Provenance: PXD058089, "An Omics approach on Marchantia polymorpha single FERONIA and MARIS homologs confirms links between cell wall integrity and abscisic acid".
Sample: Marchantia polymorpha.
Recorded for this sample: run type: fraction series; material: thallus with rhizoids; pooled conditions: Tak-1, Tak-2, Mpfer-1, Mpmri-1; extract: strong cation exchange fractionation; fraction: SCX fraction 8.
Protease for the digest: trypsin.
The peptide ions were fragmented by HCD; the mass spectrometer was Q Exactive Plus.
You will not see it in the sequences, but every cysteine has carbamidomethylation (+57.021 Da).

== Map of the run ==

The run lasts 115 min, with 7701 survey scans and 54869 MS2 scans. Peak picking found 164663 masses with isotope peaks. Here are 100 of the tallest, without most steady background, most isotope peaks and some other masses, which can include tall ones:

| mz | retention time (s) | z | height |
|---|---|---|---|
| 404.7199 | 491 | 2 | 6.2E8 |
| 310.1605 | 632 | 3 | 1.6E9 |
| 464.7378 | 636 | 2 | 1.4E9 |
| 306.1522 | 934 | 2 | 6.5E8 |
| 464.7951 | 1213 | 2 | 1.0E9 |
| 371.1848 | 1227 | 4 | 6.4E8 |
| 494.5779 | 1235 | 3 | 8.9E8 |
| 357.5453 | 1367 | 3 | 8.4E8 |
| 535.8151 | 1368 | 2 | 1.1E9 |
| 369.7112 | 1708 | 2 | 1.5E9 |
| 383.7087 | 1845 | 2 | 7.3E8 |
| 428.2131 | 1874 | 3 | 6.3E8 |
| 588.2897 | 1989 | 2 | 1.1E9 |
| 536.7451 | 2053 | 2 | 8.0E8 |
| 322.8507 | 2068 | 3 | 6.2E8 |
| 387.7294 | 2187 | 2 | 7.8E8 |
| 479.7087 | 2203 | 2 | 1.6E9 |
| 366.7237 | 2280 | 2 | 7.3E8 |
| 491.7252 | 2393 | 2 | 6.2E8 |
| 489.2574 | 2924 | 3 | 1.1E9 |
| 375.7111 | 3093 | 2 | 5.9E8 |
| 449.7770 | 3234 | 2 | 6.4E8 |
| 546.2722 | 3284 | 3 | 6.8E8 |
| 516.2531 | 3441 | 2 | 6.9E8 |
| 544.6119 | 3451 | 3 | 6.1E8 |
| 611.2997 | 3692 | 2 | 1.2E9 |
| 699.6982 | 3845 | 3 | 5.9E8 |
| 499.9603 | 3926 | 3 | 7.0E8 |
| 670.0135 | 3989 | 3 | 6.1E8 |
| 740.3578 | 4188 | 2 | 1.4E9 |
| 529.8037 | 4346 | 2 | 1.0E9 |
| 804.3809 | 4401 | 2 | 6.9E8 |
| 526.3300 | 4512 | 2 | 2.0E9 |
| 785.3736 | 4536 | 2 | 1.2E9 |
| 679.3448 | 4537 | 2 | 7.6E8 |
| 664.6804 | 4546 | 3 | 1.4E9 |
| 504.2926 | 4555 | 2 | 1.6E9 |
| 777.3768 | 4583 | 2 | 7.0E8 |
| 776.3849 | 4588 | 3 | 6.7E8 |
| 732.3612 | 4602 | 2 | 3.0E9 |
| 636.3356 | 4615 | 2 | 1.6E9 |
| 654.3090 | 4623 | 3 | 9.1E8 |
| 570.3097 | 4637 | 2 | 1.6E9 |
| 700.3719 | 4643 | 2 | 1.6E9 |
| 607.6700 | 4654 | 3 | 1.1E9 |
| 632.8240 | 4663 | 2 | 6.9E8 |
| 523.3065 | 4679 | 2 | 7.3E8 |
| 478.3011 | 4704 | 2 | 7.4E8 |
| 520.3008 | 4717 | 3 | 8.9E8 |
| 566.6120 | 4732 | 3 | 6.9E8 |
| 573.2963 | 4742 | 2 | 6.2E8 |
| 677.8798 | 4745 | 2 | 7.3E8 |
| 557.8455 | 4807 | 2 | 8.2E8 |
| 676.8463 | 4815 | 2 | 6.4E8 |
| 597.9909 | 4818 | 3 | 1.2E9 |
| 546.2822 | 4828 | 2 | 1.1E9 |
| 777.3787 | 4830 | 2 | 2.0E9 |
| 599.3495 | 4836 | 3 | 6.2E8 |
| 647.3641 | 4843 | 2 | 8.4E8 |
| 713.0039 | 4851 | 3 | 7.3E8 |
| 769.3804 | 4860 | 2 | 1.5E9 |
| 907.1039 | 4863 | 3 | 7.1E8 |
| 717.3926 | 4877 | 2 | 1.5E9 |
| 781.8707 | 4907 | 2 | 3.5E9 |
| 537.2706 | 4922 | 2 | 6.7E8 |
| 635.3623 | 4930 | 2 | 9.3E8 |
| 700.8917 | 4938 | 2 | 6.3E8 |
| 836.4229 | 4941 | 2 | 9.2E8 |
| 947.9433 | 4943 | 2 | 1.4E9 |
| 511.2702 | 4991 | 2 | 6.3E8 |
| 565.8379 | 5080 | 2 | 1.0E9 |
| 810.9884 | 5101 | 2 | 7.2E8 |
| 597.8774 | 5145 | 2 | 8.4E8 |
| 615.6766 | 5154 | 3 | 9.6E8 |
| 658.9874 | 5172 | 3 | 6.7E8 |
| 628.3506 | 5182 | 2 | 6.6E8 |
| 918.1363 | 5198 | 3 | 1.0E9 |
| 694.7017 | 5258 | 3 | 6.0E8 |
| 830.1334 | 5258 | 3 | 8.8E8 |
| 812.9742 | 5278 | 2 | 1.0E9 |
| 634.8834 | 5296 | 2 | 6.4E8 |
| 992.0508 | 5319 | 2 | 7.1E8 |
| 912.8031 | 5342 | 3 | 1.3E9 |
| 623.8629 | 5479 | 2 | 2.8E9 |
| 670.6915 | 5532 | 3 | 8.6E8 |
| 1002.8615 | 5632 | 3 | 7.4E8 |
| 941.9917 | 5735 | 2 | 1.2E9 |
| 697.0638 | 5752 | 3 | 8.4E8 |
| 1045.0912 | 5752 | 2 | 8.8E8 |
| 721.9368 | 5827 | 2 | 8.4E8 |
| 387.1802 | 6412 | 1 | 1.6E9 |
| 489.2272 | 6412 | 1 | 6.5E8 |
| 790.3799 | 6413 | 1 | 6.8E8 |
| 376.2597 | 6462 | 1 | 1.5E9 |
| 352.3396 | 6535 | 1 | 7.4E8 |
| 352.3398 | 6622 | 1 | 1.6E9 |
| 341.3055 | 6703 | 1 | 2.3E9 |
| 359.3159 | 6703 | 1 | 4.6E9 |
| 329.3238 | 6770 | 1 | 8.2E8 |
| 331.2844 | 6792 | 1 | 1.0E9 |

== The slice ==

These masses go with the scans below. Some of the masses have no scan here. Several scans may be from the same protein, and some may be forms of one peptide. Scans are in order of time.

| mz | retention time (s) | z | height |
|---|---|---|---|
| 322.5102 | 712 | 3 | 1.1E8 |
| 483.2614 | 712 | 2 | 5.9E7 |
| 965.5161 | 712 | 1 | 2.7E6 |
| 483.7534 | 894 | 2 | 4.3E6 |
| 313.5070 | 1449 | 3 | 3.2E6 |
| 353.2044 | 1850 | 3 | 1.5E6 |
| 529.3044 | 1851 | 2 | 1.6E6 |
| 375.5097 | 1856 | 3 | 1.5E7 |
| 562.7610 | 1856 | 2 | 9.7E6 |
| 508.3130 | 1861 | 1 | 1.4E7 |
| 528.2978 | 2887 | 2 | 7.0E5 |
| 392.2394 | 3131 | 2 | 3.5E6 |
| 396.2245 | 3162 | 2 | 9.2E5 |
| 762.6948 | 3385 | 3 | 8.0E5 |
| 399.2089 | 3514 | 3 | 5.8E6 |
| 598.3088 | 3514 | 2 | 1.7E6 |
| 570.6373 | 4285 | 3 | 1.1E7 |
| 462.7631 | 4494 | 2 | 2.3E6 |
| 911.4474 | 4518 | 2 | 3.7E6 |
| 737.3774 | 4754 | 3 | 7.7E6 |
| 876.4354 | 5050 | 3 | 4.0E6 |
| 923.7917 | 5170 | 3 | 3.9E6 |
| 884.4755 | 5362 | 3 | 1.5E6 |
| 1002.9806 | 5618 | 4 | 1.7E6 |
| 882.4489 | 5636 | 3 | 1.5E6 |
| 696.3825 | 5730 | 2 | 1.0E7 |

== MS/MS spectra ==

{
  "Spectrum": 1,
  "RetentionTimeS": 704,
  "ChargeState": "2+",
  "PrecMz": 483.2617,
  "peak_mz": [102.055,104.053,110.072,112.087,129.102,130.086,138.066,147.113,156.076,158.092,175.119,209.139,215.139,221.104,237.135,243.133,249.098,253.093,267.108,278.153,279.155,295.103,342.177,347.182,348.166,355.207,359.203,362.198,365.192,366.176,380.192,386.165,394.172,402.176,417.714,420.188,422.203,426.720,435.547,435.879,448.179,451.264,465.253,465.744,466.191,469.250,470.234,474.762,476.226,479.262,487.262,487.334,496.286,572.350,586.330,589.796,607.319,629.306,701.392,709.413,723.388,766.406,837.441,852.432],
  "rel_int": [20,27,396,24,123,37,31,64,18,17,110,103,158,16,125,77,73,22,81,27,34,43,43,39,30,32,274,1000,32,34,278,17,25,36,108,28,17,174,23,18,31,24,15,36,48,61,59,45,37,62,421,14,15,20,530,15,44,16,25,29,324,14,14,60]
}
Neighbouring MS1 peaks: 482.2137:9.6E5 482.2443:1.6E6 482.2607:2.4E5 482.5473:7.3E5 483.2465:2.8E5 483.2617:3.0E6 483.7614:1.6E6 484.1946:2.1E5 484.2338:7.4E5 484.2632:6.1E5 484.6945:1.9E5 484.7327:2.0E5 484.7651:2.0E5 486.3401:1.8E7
Assigned peaks:
102.055: Imm-E
110.072: Imm-H
112.087: Imm-R-NH3
158.092: y(1)-NH3
175.119: y(1)
209.139: int(HV-CO)
215.139: a(2)
237.135: int(HV)
243.133: b(2)
249.098: int(EH-H2O)
267.108: int(EH)
342.177: y(3)-NH3
348.166: int(EHV-H2O)
359.203: y(3)
362.198: y(6)++
365.192: int(HVQ)
366.176: int(EHV)
380.192: b(3)
417.714: y(7)-H2O++
426.720: y(7)++
451.264: a(4)
469.250: y(4)-H2O
470.234: y(4)-NH3
479.262: b(4)
487.262: y(4)
586.330: y(5)
607.319: b(5)
723.388: y(6)
852.432: y(7)
First choice: IEHVQPSR
Assignment confidence: very high
Not ruled out: none in contention
Source protein: 60S ribosomal protein L21 (AXG93_3893s1150, A0A176WA97)

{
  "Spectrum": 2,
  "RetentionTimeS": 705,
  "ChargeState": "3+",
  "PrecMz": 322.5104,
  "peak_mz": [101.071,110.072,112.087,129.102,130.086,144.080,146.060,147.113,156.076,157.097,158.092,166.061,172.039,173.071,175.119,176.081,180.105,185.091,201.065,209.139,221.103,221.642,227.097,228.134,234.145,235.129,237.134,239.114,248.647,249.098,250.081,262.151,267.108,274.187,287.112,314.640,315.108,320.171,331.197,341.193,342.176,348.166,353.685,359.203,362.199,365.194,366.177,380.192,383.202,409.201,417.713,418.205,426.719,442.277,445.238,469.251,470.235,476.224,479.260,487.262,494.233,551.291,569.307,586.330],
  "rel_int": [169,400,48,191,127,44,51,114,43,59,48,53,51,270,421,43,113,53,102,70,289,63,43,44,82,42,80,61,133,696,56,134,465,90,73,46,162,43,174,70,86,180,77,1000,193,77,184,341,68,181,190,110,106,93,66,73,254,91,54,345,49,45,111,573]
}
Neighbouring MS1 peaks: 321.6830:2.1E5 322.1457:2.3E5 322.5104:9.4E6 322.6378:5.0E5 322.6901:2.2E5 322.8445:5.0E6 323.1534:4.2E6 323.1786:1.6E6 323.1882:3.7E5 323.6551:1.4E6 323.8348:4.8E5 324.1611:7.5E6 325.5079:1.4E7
Same neutral mass as scan 1, in a different charge state and at about the same time. Shared peaks include scan 1's b(3), b(4), y(1), y(3), y(4), y(5), y(6)++ and y(7)++.
Assigned peaks:
101.071: Imm-Q
110.072: Imm-H
112.087: Imm-R-NH3
157.097: int(PS-CO)
158.092: y(1)-NH3
175.119: y(1)
180.105: y(3)++
185.091: int(PS)
209.139: int(HV-CO)
228.134: int(VQ)
235.129: y(4)-H2O++
237.134: int(HV)
239.114: int(EH-CO)
249.098: int(EH-H2O)
262.151: y(2)
267.108: int(EH)
341.193: y(3)-H2O
342.176: y(3)-NH3
348.166: int(EHV-H2O)
353.685: y(6)-NH3++
359.203: y(3)
362.199: y(6)++
365.194: int(HVQ)
366.177: int(EHV)
380.192: b(3)
417.713: y(7)-H2O++
418.205: y(7)-NH3++
426.719: y(7)++
469.251: y(4)-H2O
470.235: y(4)-NH3
479.260: b(4)
487.262: y(4)
494.233: int(EHVQ)
569.307: y(5)-NH3
586.330: y(5)
First choice: IEHVQPSR
Assignment confidence: very high
Not ruled out: none in contention
Source protein: 60S ribosomal protein L21 (AXG93_3893s1150, A0A176WA97)

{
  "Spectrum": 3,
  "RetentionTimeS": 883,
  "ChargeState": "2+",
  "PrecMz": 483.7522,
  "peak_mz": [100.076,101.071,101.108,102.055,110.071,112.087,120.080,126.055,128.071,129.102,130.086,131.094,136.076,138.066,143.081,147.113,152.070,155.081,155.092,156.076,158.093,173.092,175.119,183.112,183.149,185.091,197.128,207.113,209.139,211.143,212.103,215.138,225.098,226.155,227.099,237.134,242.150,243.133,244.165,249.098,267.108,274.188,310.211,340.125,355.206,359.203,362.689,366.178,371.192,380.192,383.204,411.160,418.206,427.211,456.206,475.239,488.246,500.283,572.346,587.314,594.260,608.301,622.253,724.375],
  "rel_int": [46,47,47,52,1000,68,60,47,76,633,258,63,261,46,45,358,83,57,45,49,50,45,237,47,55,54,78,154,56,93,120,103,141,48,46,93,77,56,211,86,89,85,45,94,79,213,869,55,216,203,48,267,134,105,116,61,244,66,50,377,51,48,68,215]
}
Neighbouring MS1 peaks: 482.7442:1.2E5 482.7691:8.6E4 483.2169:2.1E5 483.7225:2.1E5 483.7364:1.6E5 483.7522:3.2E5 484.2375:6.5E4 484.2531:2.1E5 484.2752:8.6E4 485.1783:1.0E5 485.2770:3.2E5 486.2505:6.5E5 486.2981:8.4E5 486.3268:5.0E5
Against scan 2, this peptide measures about 0.98 Da heavier. Shared peaks include scan 2's b(3), y(1) and y(3). Moved by the same mass, divided by the ion's charge: that scan's y(4) to 488.246, y(5) to 587.314, y(6)++ to 362.689, y(7)++ to 427.211.
Assigned peaks:
102.055: Imm-E
110.071: Imm-H
112.087: Imm-R-NH3
158.093: y(1)-NH3
175.119: y(1)
185.091: int(PS)
209.139: int(HV-CO)
215.138: a(2)
237.134: int(HV)
243.133: b(2)
249.098: int(EH-H2O)
267.108: int(EH)
359.203: y(3)
362.689: y(6)++
366.178: int(EHV)
380.192: b(3)
418.206: y(7)-H2O++
427.211: y(7)++
475.239: precursor-NH3++
488.246: y(4)
587.314: y(5)
608.301: b(5)
724.375: y(6)
First choice: IEHVQ[+0.9840]PSR
Assignment confidence: very high
Not ruled out: none in contention
Source protein: 60S ribosomal protein L21 (AXG93_3893s1150, A0A176WA97)

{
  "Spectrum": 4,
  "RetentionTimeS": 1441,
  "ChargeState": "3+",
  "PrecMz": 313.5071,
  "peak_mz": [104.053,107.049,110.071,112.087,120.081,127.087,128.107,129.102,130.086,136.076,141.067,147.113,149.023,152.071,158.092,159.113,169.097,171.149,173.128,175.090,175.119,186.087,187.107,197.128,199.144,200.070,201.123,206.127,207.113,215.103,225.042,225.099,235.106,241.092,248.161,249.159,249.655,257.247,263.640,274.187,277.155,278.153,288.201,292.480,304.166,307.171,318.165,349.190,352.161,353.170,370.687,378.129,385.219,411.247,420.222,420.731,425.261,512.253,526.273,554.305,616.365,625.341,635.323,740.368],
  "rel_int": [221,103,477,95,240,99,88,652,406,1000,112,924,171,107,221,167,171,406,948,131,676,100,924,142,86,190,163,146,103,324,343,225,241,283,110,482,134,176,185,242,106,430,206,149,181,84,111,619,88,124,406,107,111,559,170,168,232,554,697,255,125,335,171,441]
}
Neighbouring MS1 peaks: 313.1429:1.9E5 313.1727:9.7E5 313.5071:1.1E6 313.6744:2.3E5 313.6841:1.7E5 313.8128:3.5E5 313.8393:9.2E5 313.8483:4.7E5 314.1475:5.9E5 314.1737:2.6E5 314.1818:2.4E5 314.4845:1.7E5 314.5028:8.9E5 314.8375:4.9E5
Assigned peaks:
110.071: Imm-H
112.087: Imm-R-NH3
158.092: y(1)-NH3
171.149: a(2)
175.119: y(1)
199.144: b(2)
206.127: y(3)++
263.640: y(4)++
274.187: y(2)
304.166: y(5)-H2O++
352.161: int(VDH)
370.687: y(6)++
411.247: y(3)
420.222: y(7)++
526.273: y(4)
625.341: y(5)
740.368: y(6)
First choice: VVDVDHVR
Assignment confidence: very high
Not ruled out: none in contention
Source protein: Transcription elongation factor SPT5 (Mp_5g05240, A0AAF6BF57)

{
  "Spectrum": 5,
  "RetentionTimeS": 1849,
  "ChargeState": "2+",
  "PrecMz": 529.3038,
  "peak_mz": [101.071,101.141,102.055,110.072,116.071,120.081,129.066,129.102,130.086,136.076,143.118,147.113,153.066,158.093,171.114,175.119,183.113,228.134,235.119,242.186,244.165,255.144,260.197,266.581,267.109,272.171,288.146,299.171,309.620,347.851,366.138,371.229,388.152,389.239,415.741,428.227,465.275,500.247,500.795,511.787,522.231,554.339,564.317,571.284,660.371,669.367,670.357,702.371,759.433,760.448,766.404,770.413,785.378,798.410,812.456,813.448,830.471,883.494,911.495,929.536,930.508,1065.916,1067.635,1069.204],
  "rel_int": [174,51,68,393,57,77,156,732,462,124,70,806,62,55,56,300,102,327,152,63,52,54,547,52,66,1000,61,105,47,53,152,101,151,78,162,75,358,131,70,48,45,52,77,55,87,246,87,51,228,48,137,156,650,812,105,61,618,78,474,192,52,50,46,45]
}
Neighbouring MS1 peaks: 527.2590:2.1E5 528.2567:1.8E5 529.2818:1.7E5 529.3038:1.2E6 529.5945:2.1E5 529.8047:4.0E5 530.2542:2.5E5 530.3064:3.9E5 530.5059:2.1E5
Assigned peaks:
101.071: a(2)
102.055: Imm-E
129.066: b(2)
129.102: y(1)-H2O
130.086: y(1)-NH3
143.118: int(AV-CO)
147.113: y(1)
171.114: int(AV)
228.134: b(3)
242.186: y(2)-H2O
260.197: y(2)
299.171: b(4)
371.229: y(3)-H2O
389.239: y(3)
415.741: y(7)++
465.275: y(8)++
500.247: int(VRDE)
500.795: y(9)++
554.339: b(6)
660.371: y(5)
669.367: b(7)
759.433: y(6)
770.413: a(8)
798.410: b(8)
812.456: y(7)-H2O
813.448: y(7)-NH3
830.471: y(7)
883.494: a(9)
911.495: b(9)
929.536: y(8)
First choice: GAVAVRDELK
Assignment confidence: very high
Not ruled out: none in contention
Source protein: Protein farnesyltransferase/geranylgeranyltransferase type-1 subunit alpha (AXG93_2396s1240, A0A176VE17)

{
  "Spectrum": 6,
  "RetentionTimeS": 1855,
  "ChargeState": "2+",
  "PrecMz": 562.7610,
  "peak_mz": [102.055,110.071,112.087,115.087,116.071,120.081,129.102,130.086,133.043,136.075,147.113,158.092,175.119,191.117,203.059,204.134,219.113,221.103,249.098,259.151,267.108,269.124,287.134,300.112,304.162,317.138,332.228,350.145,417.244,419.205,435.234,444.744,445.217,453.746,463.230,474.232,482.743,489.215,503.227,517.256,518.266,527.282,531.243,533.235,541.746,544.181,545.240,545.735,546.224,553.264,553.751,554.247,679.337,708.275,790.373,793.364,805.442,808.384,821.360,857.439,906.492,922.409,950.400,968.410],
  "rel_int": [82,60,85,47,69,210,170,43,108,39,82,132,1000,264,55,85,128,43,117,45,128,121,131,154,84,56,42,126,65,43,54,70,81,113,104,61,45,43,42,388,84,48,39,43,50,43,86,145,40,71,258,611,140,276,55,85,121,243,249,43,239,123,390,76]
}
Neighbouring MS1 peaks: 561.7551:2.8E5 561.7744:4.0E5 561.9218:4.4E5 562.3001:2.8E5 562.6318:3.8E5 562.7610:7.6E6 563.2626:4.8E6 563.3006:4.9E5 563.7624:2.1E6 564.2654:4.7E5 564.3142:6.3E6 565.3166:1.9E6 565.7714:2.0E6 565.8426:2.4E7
Assigned peaks:
102.055: Imm-E
112.087: Imm-R-NH3
120.081: Imm-F
133.043: a(1)
158.092: y(1)-NH3
175.119: y(1)
287.134: y(2)-NH3
300.112: b(2)-NH3
304.162: y(2)
317.138: b(2)
417.244: y(3)
474.232: y(7)-NH3++
482.743: y(7)++
544.181: b(4)-NH3
553.751: precursor-H2O++
554.247: precursor-NH3++
679.337: y(5)
708.275: b(5)
790.373: y(6)-H2O
793.364: a(6)
808.384: y(6)
821.360: b(6)
922.409: a(7)
950.400: b(7)
First choice: CREDFIER
Assignment confidence: very high
Not ruled out: none in contention
Source protein: 60S ribosomal protein L21 (AXG93_3893s1150, A0A176WA97)

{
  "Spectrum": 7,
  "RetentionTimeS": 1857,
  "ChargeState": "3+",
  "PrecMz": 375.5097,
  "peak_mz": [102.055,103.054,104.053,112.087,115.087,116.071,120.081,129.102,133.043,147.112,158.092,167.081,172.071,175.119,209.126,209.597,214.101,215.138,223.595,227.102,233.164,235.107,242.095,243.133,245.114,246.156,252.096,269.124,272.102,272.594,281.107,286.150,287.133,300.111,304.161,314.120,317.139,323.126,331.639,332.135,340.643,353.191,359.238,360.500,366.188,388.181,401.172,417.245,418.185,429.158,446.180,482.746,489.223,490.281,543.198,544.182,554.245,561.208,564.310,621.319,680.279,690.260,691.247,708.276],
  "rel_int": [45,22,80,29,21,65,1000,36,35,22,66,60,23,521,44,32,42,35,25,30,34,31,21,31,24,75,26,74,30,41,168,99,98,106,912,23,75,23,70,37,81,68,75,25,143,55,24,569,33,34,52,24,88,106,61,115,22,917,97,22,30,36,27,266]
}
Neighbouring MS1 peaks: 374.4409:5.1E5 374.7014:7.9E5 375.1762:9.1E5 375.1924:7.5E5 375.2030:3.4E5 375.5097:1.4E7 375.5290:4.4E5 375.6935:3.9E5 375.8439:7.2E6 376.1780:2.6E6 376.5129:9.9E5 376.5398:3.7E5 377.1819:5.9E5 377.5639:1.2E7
The same neutral mass as scan 6, at another charge and at about the same time. The peaks in common include that scan's b(2), b(5), y(1), y(2), y(3) and y(7)++.
Assigned peaks:
102.055: Imm-E
112.087: Imm-R-NH3
120.081: Imm-F
133.043: a(1)
158.092: y(1)-NH3
175.119: y(1)
209.126: y(3)++
215.138: int(IE-CO)
223.595: b(3)++
243.133: int(IE)
272.102: b(4)-H2O++
272.594: b(4)-NH3++
281.107: b(4)++
286.150: y(2)-H2O
287.133: y(2)-NH3
300.111: b(2)-NH3
304.161: y(2)
317.139: b(2)
417.245: y(3)
418.185: a(3)
429.158: b(3)-NH3
446.180: b(3)
482.746: y(7)++
543.198: b(4)-H2O
544.182: b(4)-NH3
561.208: b(4)
564.310: y(4)
680.279: a(5)
690.260: b(5)-H2O
691.247: b(5)-NH3
708.276: b(5)
First choice: CREDFIER
Assignment confidence: very high
Not ruled out: none in contention
Source protein: 60S ribosomal protein L21 (AXG93_3893s1150, A0A176WA97)

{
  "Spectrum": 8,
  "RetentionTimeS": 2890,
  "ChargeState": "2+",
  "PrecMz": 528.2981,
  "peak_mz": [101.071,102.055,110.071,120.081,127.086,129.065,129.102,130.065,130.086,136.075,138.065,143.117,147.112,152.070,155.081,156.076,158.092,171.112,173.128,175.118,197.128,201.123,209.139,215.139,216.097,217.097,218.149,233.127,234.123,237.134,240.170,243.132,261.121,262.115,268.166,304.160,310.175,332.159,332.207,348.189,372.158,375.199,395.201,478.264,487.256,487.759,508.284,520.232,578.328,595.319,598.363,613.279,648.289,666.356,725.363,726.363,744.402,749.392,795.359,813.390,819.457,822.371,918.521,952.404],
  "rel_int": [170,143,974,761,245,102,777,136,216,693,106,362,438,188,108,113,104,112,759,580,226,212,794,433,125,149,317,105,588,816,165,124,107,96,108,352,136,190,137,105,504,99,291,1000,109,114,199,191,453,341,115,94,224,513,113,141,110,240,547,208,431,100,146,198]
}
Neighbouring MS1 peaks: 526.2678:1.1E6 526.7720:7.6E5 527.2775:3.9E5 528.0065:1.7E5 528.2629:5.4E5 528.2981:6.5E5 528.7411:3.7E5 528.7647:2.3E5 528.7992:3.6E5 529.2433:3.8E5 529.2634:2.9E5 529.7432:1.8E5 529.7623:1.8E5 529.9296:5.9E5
Assigned peaks:
110.071: Imm-H
129.102: y(1)-H2O
130.086: y(1)-NH3
136.075: Imm-Y
147.112: y(1)
201.123: y(2)-NH3
209.139: a(2)
218.149: y(2)
237.134: b(2)
332.159: int(PYA)
332.207: b(3)-H2O
478.264: y(4)
578.328: b(5)
819.457: y(7)
918.521: y(8)
First choice: HVLLDPYAK
Assignment confidence: very high
Not ruled out: none in contention
Source protein: Glycosyl hydrolase family 13 catalytic domain-containing protein (Mp_3g09040, A0AAF6AYW5)
Likely interfering peptide: EIM[+15.9949]ASLGYR, 2+, precursor 528.26. Ions: y(1) 175.118, b(2) 243.132, y(3) 395.201, y(4) 508.284, y(5) 595.319, y(6) 666.356, y(7) 813.390

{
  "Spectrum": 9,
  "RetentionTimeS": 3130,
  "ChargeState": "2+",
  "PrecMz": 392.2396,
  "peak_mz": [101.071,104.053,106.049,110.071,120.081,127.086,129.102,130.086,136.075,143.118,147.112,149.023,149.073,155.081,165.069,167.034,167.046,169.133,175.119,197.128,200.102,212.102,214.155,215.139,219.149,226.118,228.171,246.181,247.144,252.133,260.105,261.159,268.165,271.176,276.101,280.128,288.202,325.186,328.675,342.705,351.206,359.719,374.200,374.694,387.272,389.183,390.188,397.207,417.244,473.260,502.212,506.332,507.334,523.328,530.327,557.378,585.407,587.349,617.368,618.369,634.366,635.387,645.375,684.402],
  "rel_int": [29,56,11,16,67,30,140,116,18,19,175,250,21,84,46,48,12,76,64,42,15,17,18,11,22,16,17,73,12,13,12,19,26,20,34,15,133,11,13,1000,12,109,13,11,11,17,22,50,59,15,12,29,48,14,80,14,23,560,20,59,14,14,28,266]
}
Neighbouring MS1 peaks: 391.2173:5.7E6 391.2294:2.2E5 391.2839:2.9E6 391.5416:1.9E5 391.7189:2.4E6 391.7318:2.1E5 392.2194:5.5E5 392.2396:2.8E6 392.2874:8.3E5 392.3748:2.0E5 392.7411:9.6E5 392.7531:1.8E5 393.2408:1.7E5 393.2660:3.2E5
Assigned peaks:
127.086: int(PG-CO)
155.081: int(PG)
169.133: a(2)
175.119: y(1)
197.128: b(2)
268.165: int(PGL)
271.176: y(2)-NH3
288.202: y(2)
342.705: y(6)++
397.207: int(PGLE)
417.244: y(3)
530.327: y(4)
587.349: y(5)
684.402: y(6)
First choice: VPGLEIR
Assignment confidence: very high
Not ruled out: none in contention
Source protein: Fe2OG dioxygenase domain-containing protein (AXG93_4448s1290, A0A176VCU7)

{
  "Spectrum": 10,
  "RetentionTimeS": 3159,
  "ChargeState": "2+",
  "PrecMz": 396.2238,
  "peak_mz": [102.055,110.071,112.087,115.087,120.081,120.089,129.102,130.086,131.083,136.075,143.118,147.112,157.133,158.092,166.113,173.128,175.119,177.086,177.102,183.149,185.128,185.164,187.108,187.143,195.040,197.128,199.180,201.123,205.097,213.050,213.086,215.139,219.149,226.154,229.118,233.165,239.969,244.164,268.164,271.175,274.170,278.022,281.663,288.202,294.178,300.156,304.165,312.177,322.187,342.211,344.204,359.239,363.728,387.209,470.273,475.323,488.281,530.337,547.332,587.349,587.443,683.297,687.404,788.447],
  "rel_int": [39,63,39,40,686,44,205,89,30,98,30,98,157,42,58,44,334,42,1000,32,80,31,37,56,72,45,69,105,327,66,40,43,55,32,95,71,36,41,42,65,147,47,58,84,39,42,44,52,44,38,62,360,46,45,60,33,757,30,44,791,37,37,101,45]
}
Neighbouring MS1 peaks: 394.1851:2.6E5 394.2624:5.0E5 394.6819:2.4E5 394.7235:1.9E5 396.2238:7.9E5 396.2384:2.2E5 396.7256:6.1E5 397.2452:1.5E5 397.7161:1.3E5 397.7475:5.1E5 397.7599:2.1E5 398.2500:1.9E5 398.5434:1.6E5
Assigned peaks:
102.055: Imm-E
112.087: Imm-R-NH3
120.081: Imm-F
157.133: int(AL-CO)
158.092: y(1)-NH3
175.119: y(1)
177.102: a(2)
185.128: int(AL)
201.123: int(VE-CO)
205.097: b(2)
229.118: int(VE)
271.175: y(2)-NH3
288.202: y(2)
294.178: y(5)++
300.156: int(VEA)
304.165: b(3)
342.211: y(3)-NH3
359.239: y(3)
470.273: y(4)-H2O
488.281: y(4)
587.349: y(5)
First choice: GFVEALR
Assignment confidence: very high
Not ruled out: none in contention
Source protein: Fe2OG dioxygenase domain-containing protein (AXG93_4448s1290, A0A176VCU7)

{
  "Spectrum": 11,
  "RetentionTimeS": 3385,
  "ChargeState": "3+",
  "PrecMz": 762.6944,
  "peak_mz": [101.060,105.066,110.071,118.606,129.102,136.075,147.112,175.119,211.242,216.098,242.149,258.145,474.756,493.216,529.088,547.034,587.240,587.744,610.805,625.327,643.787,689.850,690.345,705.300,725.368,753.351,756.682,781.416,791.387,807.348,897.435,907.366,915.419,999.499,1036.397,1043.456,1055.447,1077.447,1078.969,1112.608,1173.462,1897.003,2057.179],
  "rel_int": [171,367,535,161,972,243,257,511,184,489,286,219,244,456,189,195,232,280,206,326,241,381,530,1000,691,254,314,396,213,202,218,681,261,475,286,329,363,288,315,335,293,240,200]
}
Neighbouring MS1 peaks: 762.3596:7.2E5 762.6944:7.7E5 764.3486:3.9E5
Assigned peaks:
110.071: Imm-H
175.119: y(1)
216.098: int(SQ)
242.149: int(QI)
493.216: y(4)
587.240: y(10)++
587.744: y(10)++ M+1
625.327: b(12)++
643.787: y(11)++
689.850: b(13)++
705.300: y(6)
725.368: b(14)++
756.682: precursor-NH3+++
907.366: y(8)
999.499: b(10)
1043.456: y(19)++
1078.969: y(20)++
1112.608: b(11)
1173.462: y(10)
First choice: KAGEESQIGVIHEAMPDGTCR isolated at M+1
Assignment confidence: very high
Not ruled out: none in contention
Source protein: Transcription elongation factor SPT5 (Mp_5g05240, A0AAF6BF57)

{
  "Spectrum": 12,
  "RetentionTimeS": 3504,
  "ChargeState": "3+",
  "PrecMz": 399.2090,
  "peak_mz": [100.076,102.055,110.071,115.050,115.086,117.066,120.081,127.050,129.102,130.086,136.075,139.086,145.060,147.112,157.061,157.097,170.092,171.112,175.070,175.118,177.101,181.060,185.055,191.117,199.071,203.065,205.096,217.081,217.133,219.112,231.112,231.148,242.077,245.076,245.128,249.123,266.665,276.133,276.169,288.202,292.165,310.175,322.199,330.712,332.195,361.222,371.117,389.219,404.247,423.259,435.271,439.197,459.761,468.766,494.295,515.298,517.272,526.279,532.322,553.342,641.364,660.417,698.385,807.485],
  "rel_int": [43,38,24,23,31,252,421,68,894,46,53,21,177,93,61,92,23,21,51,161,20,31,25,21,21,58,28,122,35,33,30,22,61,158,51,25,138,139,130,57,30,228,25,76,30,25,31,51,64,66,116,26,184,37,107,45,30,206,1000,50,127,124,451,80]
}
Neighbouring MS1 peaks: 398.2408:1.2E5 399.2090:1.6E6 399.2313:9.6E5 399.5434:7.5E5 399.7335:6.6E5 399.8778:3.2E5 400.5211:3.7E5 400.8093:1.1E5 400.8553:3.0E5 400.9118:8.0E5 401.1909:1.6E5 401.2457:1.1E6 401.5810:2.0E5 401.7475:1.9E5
Assigned peaks:
102.055: Imm-E
117.066: a(2)
120.081: Imm-F
127.050: b(2)-H2O
145.060: b(2)
175.070: int(SD-CO)
175.118: y(1)
185.055: int(SD-H2O)
203.065: int(SD)
217.081: int(DE-CO)
217.133: int(PF-CO)
242.077: b(3)-H2O
245.076: int(DE)
245.128: int(PF)
266.665: y(4)++
276.169: int(FK)
288.202: y(2)
322.199: y(5)-NH3++
330.712: y(5)++
371.117: b(4)-H2O
404.247: y(6)++
435.271: y(3)
459.761: y(7)-H2O++
468.766: y(7)++
515.298: y(4)-NH3
517.272: y(8)-H2O++
526.279: y(8)++
532.322: y(4)
660.417: y(5)
807.485: y(6)
First choice: GSDEFKPFIR
Assignment confidence: very high
Not ruled out: none in contention
Source protein: Protein RER1 (AXG93_1629s1000, A0A176WFQ7)

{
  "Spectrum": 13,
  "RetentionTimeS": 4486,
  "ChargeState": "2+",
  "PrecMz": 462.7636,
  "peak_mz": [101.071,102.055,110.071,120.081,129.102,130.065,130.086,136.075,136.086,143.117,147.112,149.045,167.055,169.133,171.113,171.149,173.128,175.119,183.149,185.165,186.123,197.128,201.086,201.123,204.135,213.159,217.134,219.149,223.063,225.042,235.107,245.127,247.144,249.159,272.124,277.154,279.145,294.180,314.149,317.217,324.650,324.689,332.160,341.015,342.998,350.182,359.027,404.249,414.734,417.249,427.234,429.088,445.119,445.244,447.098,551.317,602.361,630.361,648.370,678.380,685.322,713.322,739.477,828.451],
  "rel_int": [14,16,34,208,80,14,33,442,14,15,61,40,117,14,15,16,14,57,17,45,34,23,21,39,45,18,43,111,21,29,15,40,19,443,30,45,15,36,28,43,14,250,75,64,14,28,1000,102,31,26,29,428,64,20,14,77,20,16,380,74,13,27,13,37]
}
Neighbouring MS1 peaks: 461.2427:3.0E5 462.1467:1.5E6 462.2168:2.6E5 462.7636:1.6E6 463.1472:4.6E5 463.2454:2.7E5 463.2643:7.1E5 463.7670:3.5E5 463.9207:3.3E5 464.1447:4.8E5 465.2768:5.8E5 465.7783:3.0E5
Assigned peaks:
120.081: Imm-F
129.102: y(1)-H2O
130.086: y(1)-NH3
136.075: Imm-Y
143.117: int(LG-CO)
147.112: y(1)
171.113: int(LG)
173.128: int(SL-CO)
186.123: y(2)-H2O
201.123: int(SL)
204.135: y(2)
217.134: int(PF-CO)
235.107: int(FS)
245.127: int(PF)
249.159: a(2)
277.154: b(2)
314.149: int(PFS-H2O)
317.217: y(3)
324.689: y(6)++
332.160: int(PFS)
404.249: y(4)
445.244: int(IPFS)
551.317: y(5)
630.361: y(6)-H2O
648.370: y(6)
First choice: YIPFSLGK
Assignment confidence: very high
Not ruled out: none in contention
Source protein: Protein RER1 (AXG93_1629s1000, A0A176WFQ7)

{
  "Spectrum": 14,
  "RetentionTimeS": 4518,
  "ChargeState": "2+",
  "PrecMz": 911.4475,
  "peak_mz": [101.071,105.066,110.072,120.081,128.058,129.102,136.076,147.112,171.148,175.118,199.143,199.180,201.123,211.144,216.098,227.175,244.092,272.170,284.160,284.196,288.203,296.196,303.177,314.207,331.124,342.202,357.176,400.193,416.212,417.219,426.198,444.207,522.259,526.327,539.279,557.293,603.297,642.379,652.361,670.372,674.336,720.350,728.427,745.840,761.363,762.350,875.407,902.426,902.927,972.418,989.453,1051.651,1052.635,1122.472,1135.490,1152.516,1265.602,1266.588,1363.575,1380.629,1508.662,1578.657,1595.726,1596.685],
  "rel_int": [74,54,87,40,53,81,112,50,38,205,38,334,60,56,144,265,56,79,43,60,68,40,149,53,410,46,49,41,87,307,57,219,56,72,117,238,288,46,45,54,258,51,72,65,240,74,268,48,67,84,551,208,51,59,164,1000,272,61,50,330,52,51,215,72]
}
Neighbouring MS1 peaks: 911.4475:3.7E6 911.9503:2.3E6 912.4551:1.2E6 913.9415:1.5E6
Assigned peaks:
101.071: Imm-Q
136.076: Imm-Y
175.118: y(1)
199.180: a(2)
201.123: int(LS)
216.098: int(SQ)
227.175: b(2)
244.092: int(QD)
296.196: b(3)-H2O
303.177: y(2)
314.207: b(3)
331.124: int(SQD)
357.176: int(QDI)
400.193: y(3)-NH3
417.219: y(3)
444.207: int(LSQD)
539.279: b(5)-H2O
557.293: b(5)
603.297: y(4)
642.379: a(6)
652.361: b(6)-H2O
670.372: b(6)
674.336: y(5)
745.840: y(12)-H2O++
761.363: y(6)
875.407: y(7)
902.927: precursor-NH3++
972.418: y(8)-NH3
989.453: y(8)
1135.490: y(9)-NH3
1152.516: y(9)
1265.602: y(10)
1380.629: y(11)
1595.726: y(13)
First choice: LLSQDIYNNSAWNQR
Assignment confidence: very high
Not ruled out: none in contention
Source protein: Protein farnesyltransferase/geranylgeranyltransferase type-1 subunit alpha (AXG93_2396s1240, A0A176VE17)

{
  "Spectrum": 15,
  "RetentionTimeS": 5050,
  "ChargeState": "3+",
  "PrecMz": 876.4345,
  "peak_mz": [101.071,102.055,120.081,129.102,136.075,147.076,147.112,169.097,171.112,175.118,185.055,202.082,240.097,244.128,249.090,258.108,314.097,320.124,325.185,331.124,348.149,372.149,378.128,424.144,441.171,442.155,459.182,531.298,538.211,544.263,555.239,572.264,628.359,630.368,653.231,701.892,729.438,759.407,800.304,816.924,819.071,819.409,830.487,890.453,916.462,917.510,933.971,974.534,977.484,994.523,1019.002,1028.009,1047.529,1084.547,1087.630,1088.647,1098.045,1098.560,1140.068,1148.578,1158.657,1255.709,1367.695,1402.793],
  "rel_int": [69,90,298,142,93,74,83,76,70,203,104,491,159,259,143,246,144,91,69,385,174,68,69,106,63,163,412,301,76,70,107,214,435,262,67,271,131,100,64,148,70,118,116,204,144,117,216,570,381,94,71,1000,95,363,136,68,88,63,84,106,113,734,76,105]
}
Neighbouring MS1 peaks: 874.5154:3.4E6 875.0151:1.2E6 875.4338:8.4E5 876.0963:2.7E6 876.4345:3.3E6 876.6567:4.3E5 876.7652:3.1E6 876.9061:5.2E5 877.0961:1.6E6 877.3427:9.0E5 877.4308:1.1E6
Assigned peaks: -
First choice: no peptide assigned

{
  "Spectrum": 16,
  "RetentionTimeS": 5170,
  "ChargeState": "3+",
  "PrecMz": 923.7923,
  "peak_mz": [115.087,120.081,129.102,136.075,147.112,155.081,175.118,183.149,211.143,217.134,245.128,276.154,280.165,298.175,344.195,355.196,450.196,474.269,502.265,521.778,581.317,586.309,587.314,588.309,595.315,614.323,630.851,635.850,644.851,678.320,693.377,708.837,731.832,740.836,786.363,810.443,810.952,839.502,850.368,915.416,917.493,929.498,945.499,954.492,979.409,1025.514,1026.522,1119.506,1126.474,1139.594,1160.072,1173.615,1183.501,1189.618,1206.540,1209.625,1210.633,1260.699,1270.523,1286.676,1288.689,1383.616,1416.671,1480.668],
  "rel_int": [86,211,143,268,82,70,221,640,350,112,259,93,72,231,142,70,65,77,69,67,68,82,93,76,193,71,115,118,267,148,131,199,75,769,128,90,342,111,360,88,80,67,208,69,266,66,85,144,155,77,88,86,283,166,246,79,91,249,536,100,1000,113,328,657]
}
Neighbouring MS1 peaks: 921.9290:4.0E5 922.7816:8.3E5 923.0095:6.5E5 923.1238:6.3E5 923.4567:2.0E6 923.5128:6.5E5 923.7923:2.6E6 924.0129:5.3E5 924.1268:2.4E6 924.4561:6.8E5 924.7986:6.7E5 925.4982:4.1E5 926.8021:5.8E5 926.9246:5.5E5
Assigned peaks: -
First choice: no reliable match

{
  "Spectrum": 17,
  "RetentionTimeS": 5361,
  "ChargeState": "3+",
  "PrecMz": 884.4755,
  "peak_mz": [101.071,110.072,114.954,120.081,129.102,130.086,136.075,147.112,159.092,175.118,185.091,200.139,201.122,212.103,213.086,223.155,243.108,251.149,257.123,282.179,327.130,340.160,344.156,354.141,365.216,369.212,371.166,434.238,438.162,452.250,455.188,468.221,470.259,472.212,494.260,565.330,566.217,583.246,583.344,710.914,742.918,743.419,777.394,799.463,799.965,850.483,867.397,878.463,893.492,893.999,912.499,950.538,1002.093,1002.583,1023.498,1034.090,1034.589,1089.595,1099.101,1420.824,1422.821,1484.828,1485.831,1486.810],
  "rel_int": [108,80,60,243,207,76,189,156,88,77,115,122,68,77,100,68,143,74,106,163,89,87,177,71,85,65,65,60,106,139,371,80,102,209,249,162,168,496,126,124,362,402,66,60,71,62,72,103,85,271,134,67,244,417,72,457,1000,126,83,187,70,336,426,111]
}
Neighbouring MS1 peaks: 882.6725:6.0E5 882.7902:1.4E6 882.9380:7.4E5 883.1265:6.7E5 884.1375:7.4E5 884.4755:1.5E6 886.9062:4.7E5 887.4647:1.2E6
Assigned peaks:
101.071: Imm-Q
120.081: Imm-F
129.102: y(1)-H2O
130.086: y(1)-NH3
147.112: y(1)
185.091: a(2)
200.139: y(2)-H2O
201.122: y(2)-NH3
213.086: b(2)
282.179: int(PAL)
327.130: b(3)
340.160: int(PNQ)
365.216: y(3)
369.212: int(PALS)
371.166: int(NQQ)
438.162: b(4)-NH3
455.188: b(4)
468.221: int(PNQQ)
470.259: int(PALST)
494.260: y(4)
566.217: b(5)-NH3
583.246: b(5)
583.344: int(PALSTI)
710.914: y(13)-CH4SO++
742.918: y(13)++
743.419: y(13)++ M+1
799.463: y(14)++
799.965: y(14)++ M+1
893.492: y(16)++
893.999: y(16)++ M+1
1002.093: y(19)-CH4SO++
1034.090: y(19)++
1034.589: y(19)++ M+1
1420.824: y(13)-CH4SO
1484.828: y(13)
1485.831: y(13) M+1
First choice: DPNQQPALSTIPPALRPM[+15.9949]VLEFAK isolated at M+2
Assignment confidence: moderate
Not ruled out: none in contention
Source protein: Fe2OG dioxygenase domain-containing protein (AXG93_4448s1290, A0A176VCU7), if the peptide is right

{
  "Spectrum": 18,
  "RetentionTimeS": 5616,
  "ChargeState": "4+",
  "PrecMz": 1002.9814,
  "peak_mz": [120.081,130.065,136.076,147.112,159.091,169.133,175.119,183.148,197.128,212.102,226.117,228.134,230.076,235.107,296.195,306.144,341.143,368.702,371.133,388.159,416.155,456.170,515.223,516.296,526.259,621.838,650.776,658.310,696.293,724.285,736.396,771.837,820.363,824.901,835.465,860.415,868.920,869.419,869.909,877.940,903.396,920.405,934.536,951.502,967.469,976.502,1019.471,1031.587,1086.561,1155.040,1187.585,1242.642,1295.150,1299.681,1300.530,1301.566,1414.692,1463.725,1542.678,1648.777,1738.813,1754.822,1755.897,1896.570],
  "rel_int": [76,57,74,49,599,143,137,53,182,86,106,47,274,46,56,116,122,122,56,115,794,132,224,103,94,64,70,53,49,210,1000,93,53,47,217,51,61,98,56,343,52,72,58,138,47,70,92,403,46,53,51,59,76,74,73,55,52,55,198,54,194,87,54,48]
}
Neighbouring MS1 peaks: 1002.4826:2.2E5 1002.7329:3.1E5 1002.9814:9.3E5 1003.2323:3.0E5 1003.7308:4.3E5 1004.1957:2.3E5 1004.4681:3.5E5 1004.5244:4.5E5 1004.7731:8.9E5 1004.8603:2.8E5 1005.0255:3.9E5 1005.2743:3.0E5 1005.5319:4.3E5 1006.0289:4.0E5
Assigned peaks:
120.081: Imm-F
136.076: Imm-Y
159.091: Imm-W
169.133: int(VP-CO)
175.119: y(1)
197.128: int(VP)
212.102: int(PN)
226.117: int(PQ)
230.076: b(2)
296.195: int(PVV)
341.143: int(PQD)
368.702: y(6)++
388.159: a(3)
416.155: b(3)
456.170: int(PQDD)
515.223: b(4)
516.296: y(9)++
526.259: y(4)
621.838: y(11)++
736.396: y(6)
835.465: y(7)
869.419: y(16)-NH3++
877.940: y(16)++
934.536: y(8)
1031.587: y(9)
First choice: DNWVPFNERPEWEDLEPVPQDDGPNPVVPISYTR isolated at M+2
Assignment confidence: high
Not ruled out: none in contention
Source protein: Protein farnesyltransferase/geranylgeranyltransferase type-1 subunit alpha (AXG93_2396s1240, A0A176VE17)

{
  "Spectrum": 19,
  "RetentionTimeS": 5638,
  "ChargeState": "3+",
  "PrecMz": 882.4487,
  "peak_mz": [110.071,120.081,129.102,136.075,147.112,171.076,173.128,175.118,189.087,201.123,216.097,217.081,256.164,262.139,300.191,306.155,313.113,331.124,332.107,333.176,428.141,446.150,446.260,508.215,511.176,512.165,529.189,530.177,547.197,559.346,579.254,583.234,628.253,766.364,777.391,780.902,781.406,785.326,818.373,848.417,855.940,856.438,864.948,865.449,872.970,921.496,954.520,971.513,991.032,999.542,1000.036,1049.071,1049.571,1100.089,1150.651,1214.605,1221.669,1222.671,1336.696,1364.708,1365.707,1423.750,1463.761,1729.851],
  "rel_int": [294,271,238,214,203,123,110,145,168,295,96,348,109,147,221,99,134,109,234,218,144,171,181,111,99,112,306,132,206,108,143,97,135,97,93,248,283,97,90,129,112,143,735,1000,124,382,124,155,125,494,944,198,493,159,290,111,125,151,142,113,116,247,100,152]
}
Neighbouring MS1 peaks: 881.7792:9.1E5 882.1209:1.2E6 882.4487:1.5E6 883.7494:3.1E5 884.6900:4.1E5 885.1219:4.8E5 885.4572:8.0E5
Assigned peaks:
110.071: Imm-H
120.081: Imm-F
129.102: y(1)-H2O
147.112: y(1)
173.128: int(TV-CO)
189.087: a(2)
201.123: int(TV)
216.097: int(NT)
217.081: b(2)
256.164: int(VGV)
262.139: y(2)
306.155: int(PAH)
313.113: int(DNT-H2O)
331.124: int(DNT)
332.107: b(3)
333.176: y(3)
428.141: b(4)-H2O
446.150: b(4)
446.260: y(4)
508.215: int(PAHSD)
529.189: b(5)-H2O
530.177: b(5)-NH3
547.197: b(5)
559.346: y(5)
579.254: int(PAHSDA)
628.253: b(6)-H2O
780.902: y(14)++
781.406: y(14)++ M+1
785.326: b(8)-NH3
855.940: y(16)-H2O++
856.438: y(16)-NH3++
864.948: y(16)++
865.449: y(16)++ M+1
921.496: y(17)++
954.520: y(8)
991.032: y(19)-NH3++
999.542: y(19)++
1000.036: y(19)++ M+1
1049.071: y(20)++
1049.571: y(20)++ M+1
1150.651: y(10)
1221.669: y(11)
1222.671: y(11) M+1
1336.696: y(12)
1423.750: y(13)
First choice: TDDNTVGVLPAHSDAPVFTFLLADK isolated at M+2
Assignment confidence: very high
Not ruled out: none in contention
Source protein: a variant or close relative of Fe2OG dioxygenase domain-containing protein (AXG93_4448s1290, A0A176VCU7)

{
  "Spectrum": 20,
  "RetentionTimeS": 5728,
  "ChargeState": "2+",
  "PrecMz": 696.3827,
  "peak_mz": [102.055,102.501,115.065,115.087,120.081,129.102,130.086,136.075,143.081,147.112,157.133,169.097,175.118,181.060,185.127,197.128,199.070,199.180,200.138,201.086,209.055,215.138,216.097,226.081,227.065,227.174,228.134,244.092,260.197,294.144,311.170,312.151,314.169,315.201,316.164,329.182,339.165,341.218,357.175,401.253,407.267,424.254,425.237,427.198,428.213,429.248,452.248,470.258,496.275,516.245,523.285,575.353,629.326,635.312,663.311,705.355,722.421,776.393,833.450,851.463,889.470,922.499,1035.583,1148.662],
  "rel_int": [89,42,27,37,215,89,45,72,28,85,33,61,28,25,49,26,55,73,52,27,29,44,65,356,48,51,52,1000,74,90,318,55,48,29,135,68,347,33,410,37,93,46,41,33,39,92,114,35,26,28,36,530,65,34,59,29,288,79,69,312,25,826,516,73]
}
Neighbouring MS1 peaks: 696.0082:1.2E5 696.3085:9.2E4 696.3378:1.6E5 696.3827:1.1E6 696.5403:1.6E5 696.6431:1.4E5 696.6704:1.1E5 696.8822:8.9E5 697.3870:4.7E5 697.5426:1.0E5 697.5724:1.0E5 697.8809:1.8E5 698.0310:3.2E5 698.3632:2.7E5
Assigned peaks:
102.055: a(1)
120.081: Imm-F
129.102: y(1)-H2O
130.086: y(1)-NH3
147.112: y(1)
157.133: int(LA-CO)
169.097: int(PA)
185.127: int(LA)
199.180: int(IL-CO)
200.138: int(NI-CO)
201.086: int(AE)
216.097: a(2)
226.081: b(2)-H2O
227.065: b(2)-NH3
227.174: int(IL)
228.134: int(NI)
244.092: b(2)
260.197: y(2)
314.169: int(LAE)
316.164: int(FPA)
329.182: a(3)
339.165: b(3)-H2O
341.218: int(NIL)
357.175: b(3)
407.267: y(3)
429.248: int(PAFL)
452.248: b(4)-H2O
470.258: b(4)
523.285: b(5)-H2O
575.353: y(5)
722.421: y(6)
833.450: y(7)-H2O
851.463: y(7)
922.499: y(8)
1035.583: y(9)
1148.662: y(10)
First choice: ENILAEFPAFLK
Assignment confidence: very high
Not ruled out: none in contention
Source protein: N-alpha-acetyltransferase 40 (AXG93_3575s1010, A0A176WBC7)

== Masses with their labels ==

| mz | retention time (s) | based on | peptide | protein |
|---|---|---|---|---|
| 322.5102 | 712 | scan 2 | IEHVQPSR | 60S ribosomal protein L21 (A0A176WA97) |
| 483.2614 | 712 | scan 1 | IEHVQPSR | 60S ribosomal protein L21 (A0A176WA97) |
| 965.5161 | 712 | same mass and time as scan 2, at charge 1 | IEHVQPSR | 60S ribosomal protein L21 (A0A176WA97) |
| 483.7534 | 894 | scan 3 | IEHVQ[+0.9840]PSR | 60S ribosomal protein L21 (A0A176WA97) |
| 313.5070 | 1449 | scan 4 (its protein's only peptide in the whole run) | VVDVDHVR | Transcription elongation factor SPT5 (A0AAF6BF57) (rests on one peptide) |
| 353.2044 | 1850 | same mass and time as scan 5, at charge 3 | GAVAVRDELK | Protein farnesyltransferase/geranylgeranyltransferase type-1 subunit alpha (A0A176VE17) |
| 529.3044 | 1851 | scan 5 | GAVAVRDELK | Protein farnesyltransferase/geranylgeranyltransferase type-1 subunit alpha (A0A176VE17) |
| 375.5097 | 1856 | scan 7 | CREDFIER | 60S ribosomal protein L21 (A0A176WA97) |
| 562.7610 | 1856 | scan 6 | CREDFIER | 60S ribosomal protein L21 (A0A176WA97) |
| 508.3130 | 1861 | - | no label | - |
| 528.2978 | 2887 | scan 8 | HVLLDPYAK | Glycosyl hydrolase family 13 catalytic domain-containing protein (A0AAF6AYW5) |
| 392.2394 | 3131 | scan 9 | VPGLEIR | Fe2OG dioxygenase domain-containing protein (A0A176VCU7) |
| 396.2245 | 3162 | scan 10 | GFVEALR | Fe2OG dioxygenase domain-containing protein (A0A176VCU7) |
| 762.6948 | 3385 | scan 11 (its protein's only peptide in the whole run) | KAGEESQIGVIHEAMPDGTCR isolated at M+1 | Transcription elongation factor SPT5 (A0AAF6BF57) (rests on one peptide) |
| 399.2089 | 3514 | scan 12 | GSDEFKPFIR | Protein RER1 (A0A176WFQ7) |
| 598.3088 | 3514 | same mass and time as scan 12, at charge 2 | GSDEFKPFIR | Protein RER1 (A0A176WFQ7) |
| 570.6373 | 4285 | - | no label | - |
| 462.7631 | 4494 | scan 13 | YIPFSLGK | Protein RER1 (A0A176WFQ7) |
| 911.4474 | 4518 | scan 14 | LLSQDIYNNSAWNQR | Protein farnesyltransferase/geranylgeranyltransferase type-1 subunit alpha (A0A176VE17) |
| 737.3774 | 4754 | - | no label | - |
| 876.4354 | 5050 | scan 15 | no label | - |
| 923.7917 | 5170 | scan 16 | no label | - |
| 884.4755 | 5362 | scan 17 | DPNQQPALSTIPPALRPM[+15.9949]VLEFAK isolated at M+2 (uncertain) | Fe2OG dioxygenase domain-containing protein (A0A176VCU7), if the peptide is right |
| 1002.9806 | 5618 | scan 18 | DNWVPFNERPEWEDLEPVPQDDGPNPVVPISYTR isolated at M+2 | Protein farnesyltransferase/geranylgeranyltransferase type-1 subunit alpha (A0A176VE17) |
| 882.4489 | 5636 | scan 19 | TDDNTVGVLPAHSDAPVFTFLLADK isolated at M+2 | a variant or close relative of Fe2OG dioxygenase domain-containing protein (A0A176VCU7) |
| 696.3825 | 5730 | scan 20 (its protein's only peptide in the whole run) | ENILAEFPAFLK | N-alpha-acetyltransferase 40 (A0A176WBC7) (rests on one peptide) |

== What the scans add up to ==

- Scans 1, 2, 3, 6 and 7: 2 peptides of 60S ribosomal protein L21 (AXG93_3893s1150, A0A176WA97). These scans cover residues 93-108 of its 165 residues.
- Scans 4 and 11: 2 peptides of Transcription elongation factor SPT5 (Mp_5g05240, A0AAF6BF57). These scans cover residues 290-297 and 979-999 of its 1075 residues.
- Scans 5, 14 and 18: 3 peptides of Protein farnesyltransferase/geranylgeranyltransferase type-1 subunit alpha (AXG93_2396s1240, A0A176VE17). These scans cover residues 4-37, 123-132 and 171-185 of its 327 residues.
- Scans 9, 10 and 19: 3 peptides of Fe2OG dioxygenase domain-containing protein (AXG93_4448s1290, A0A176VCU7) or of its close relatives. Scan 17 may belong here too.
- Scans 12 and 13: 2 peptides of Protein RER1 (AXG93_1629s1000, A0A176WFQ7). These scans cover residues 99-108 and 168-175 of its 204 residues.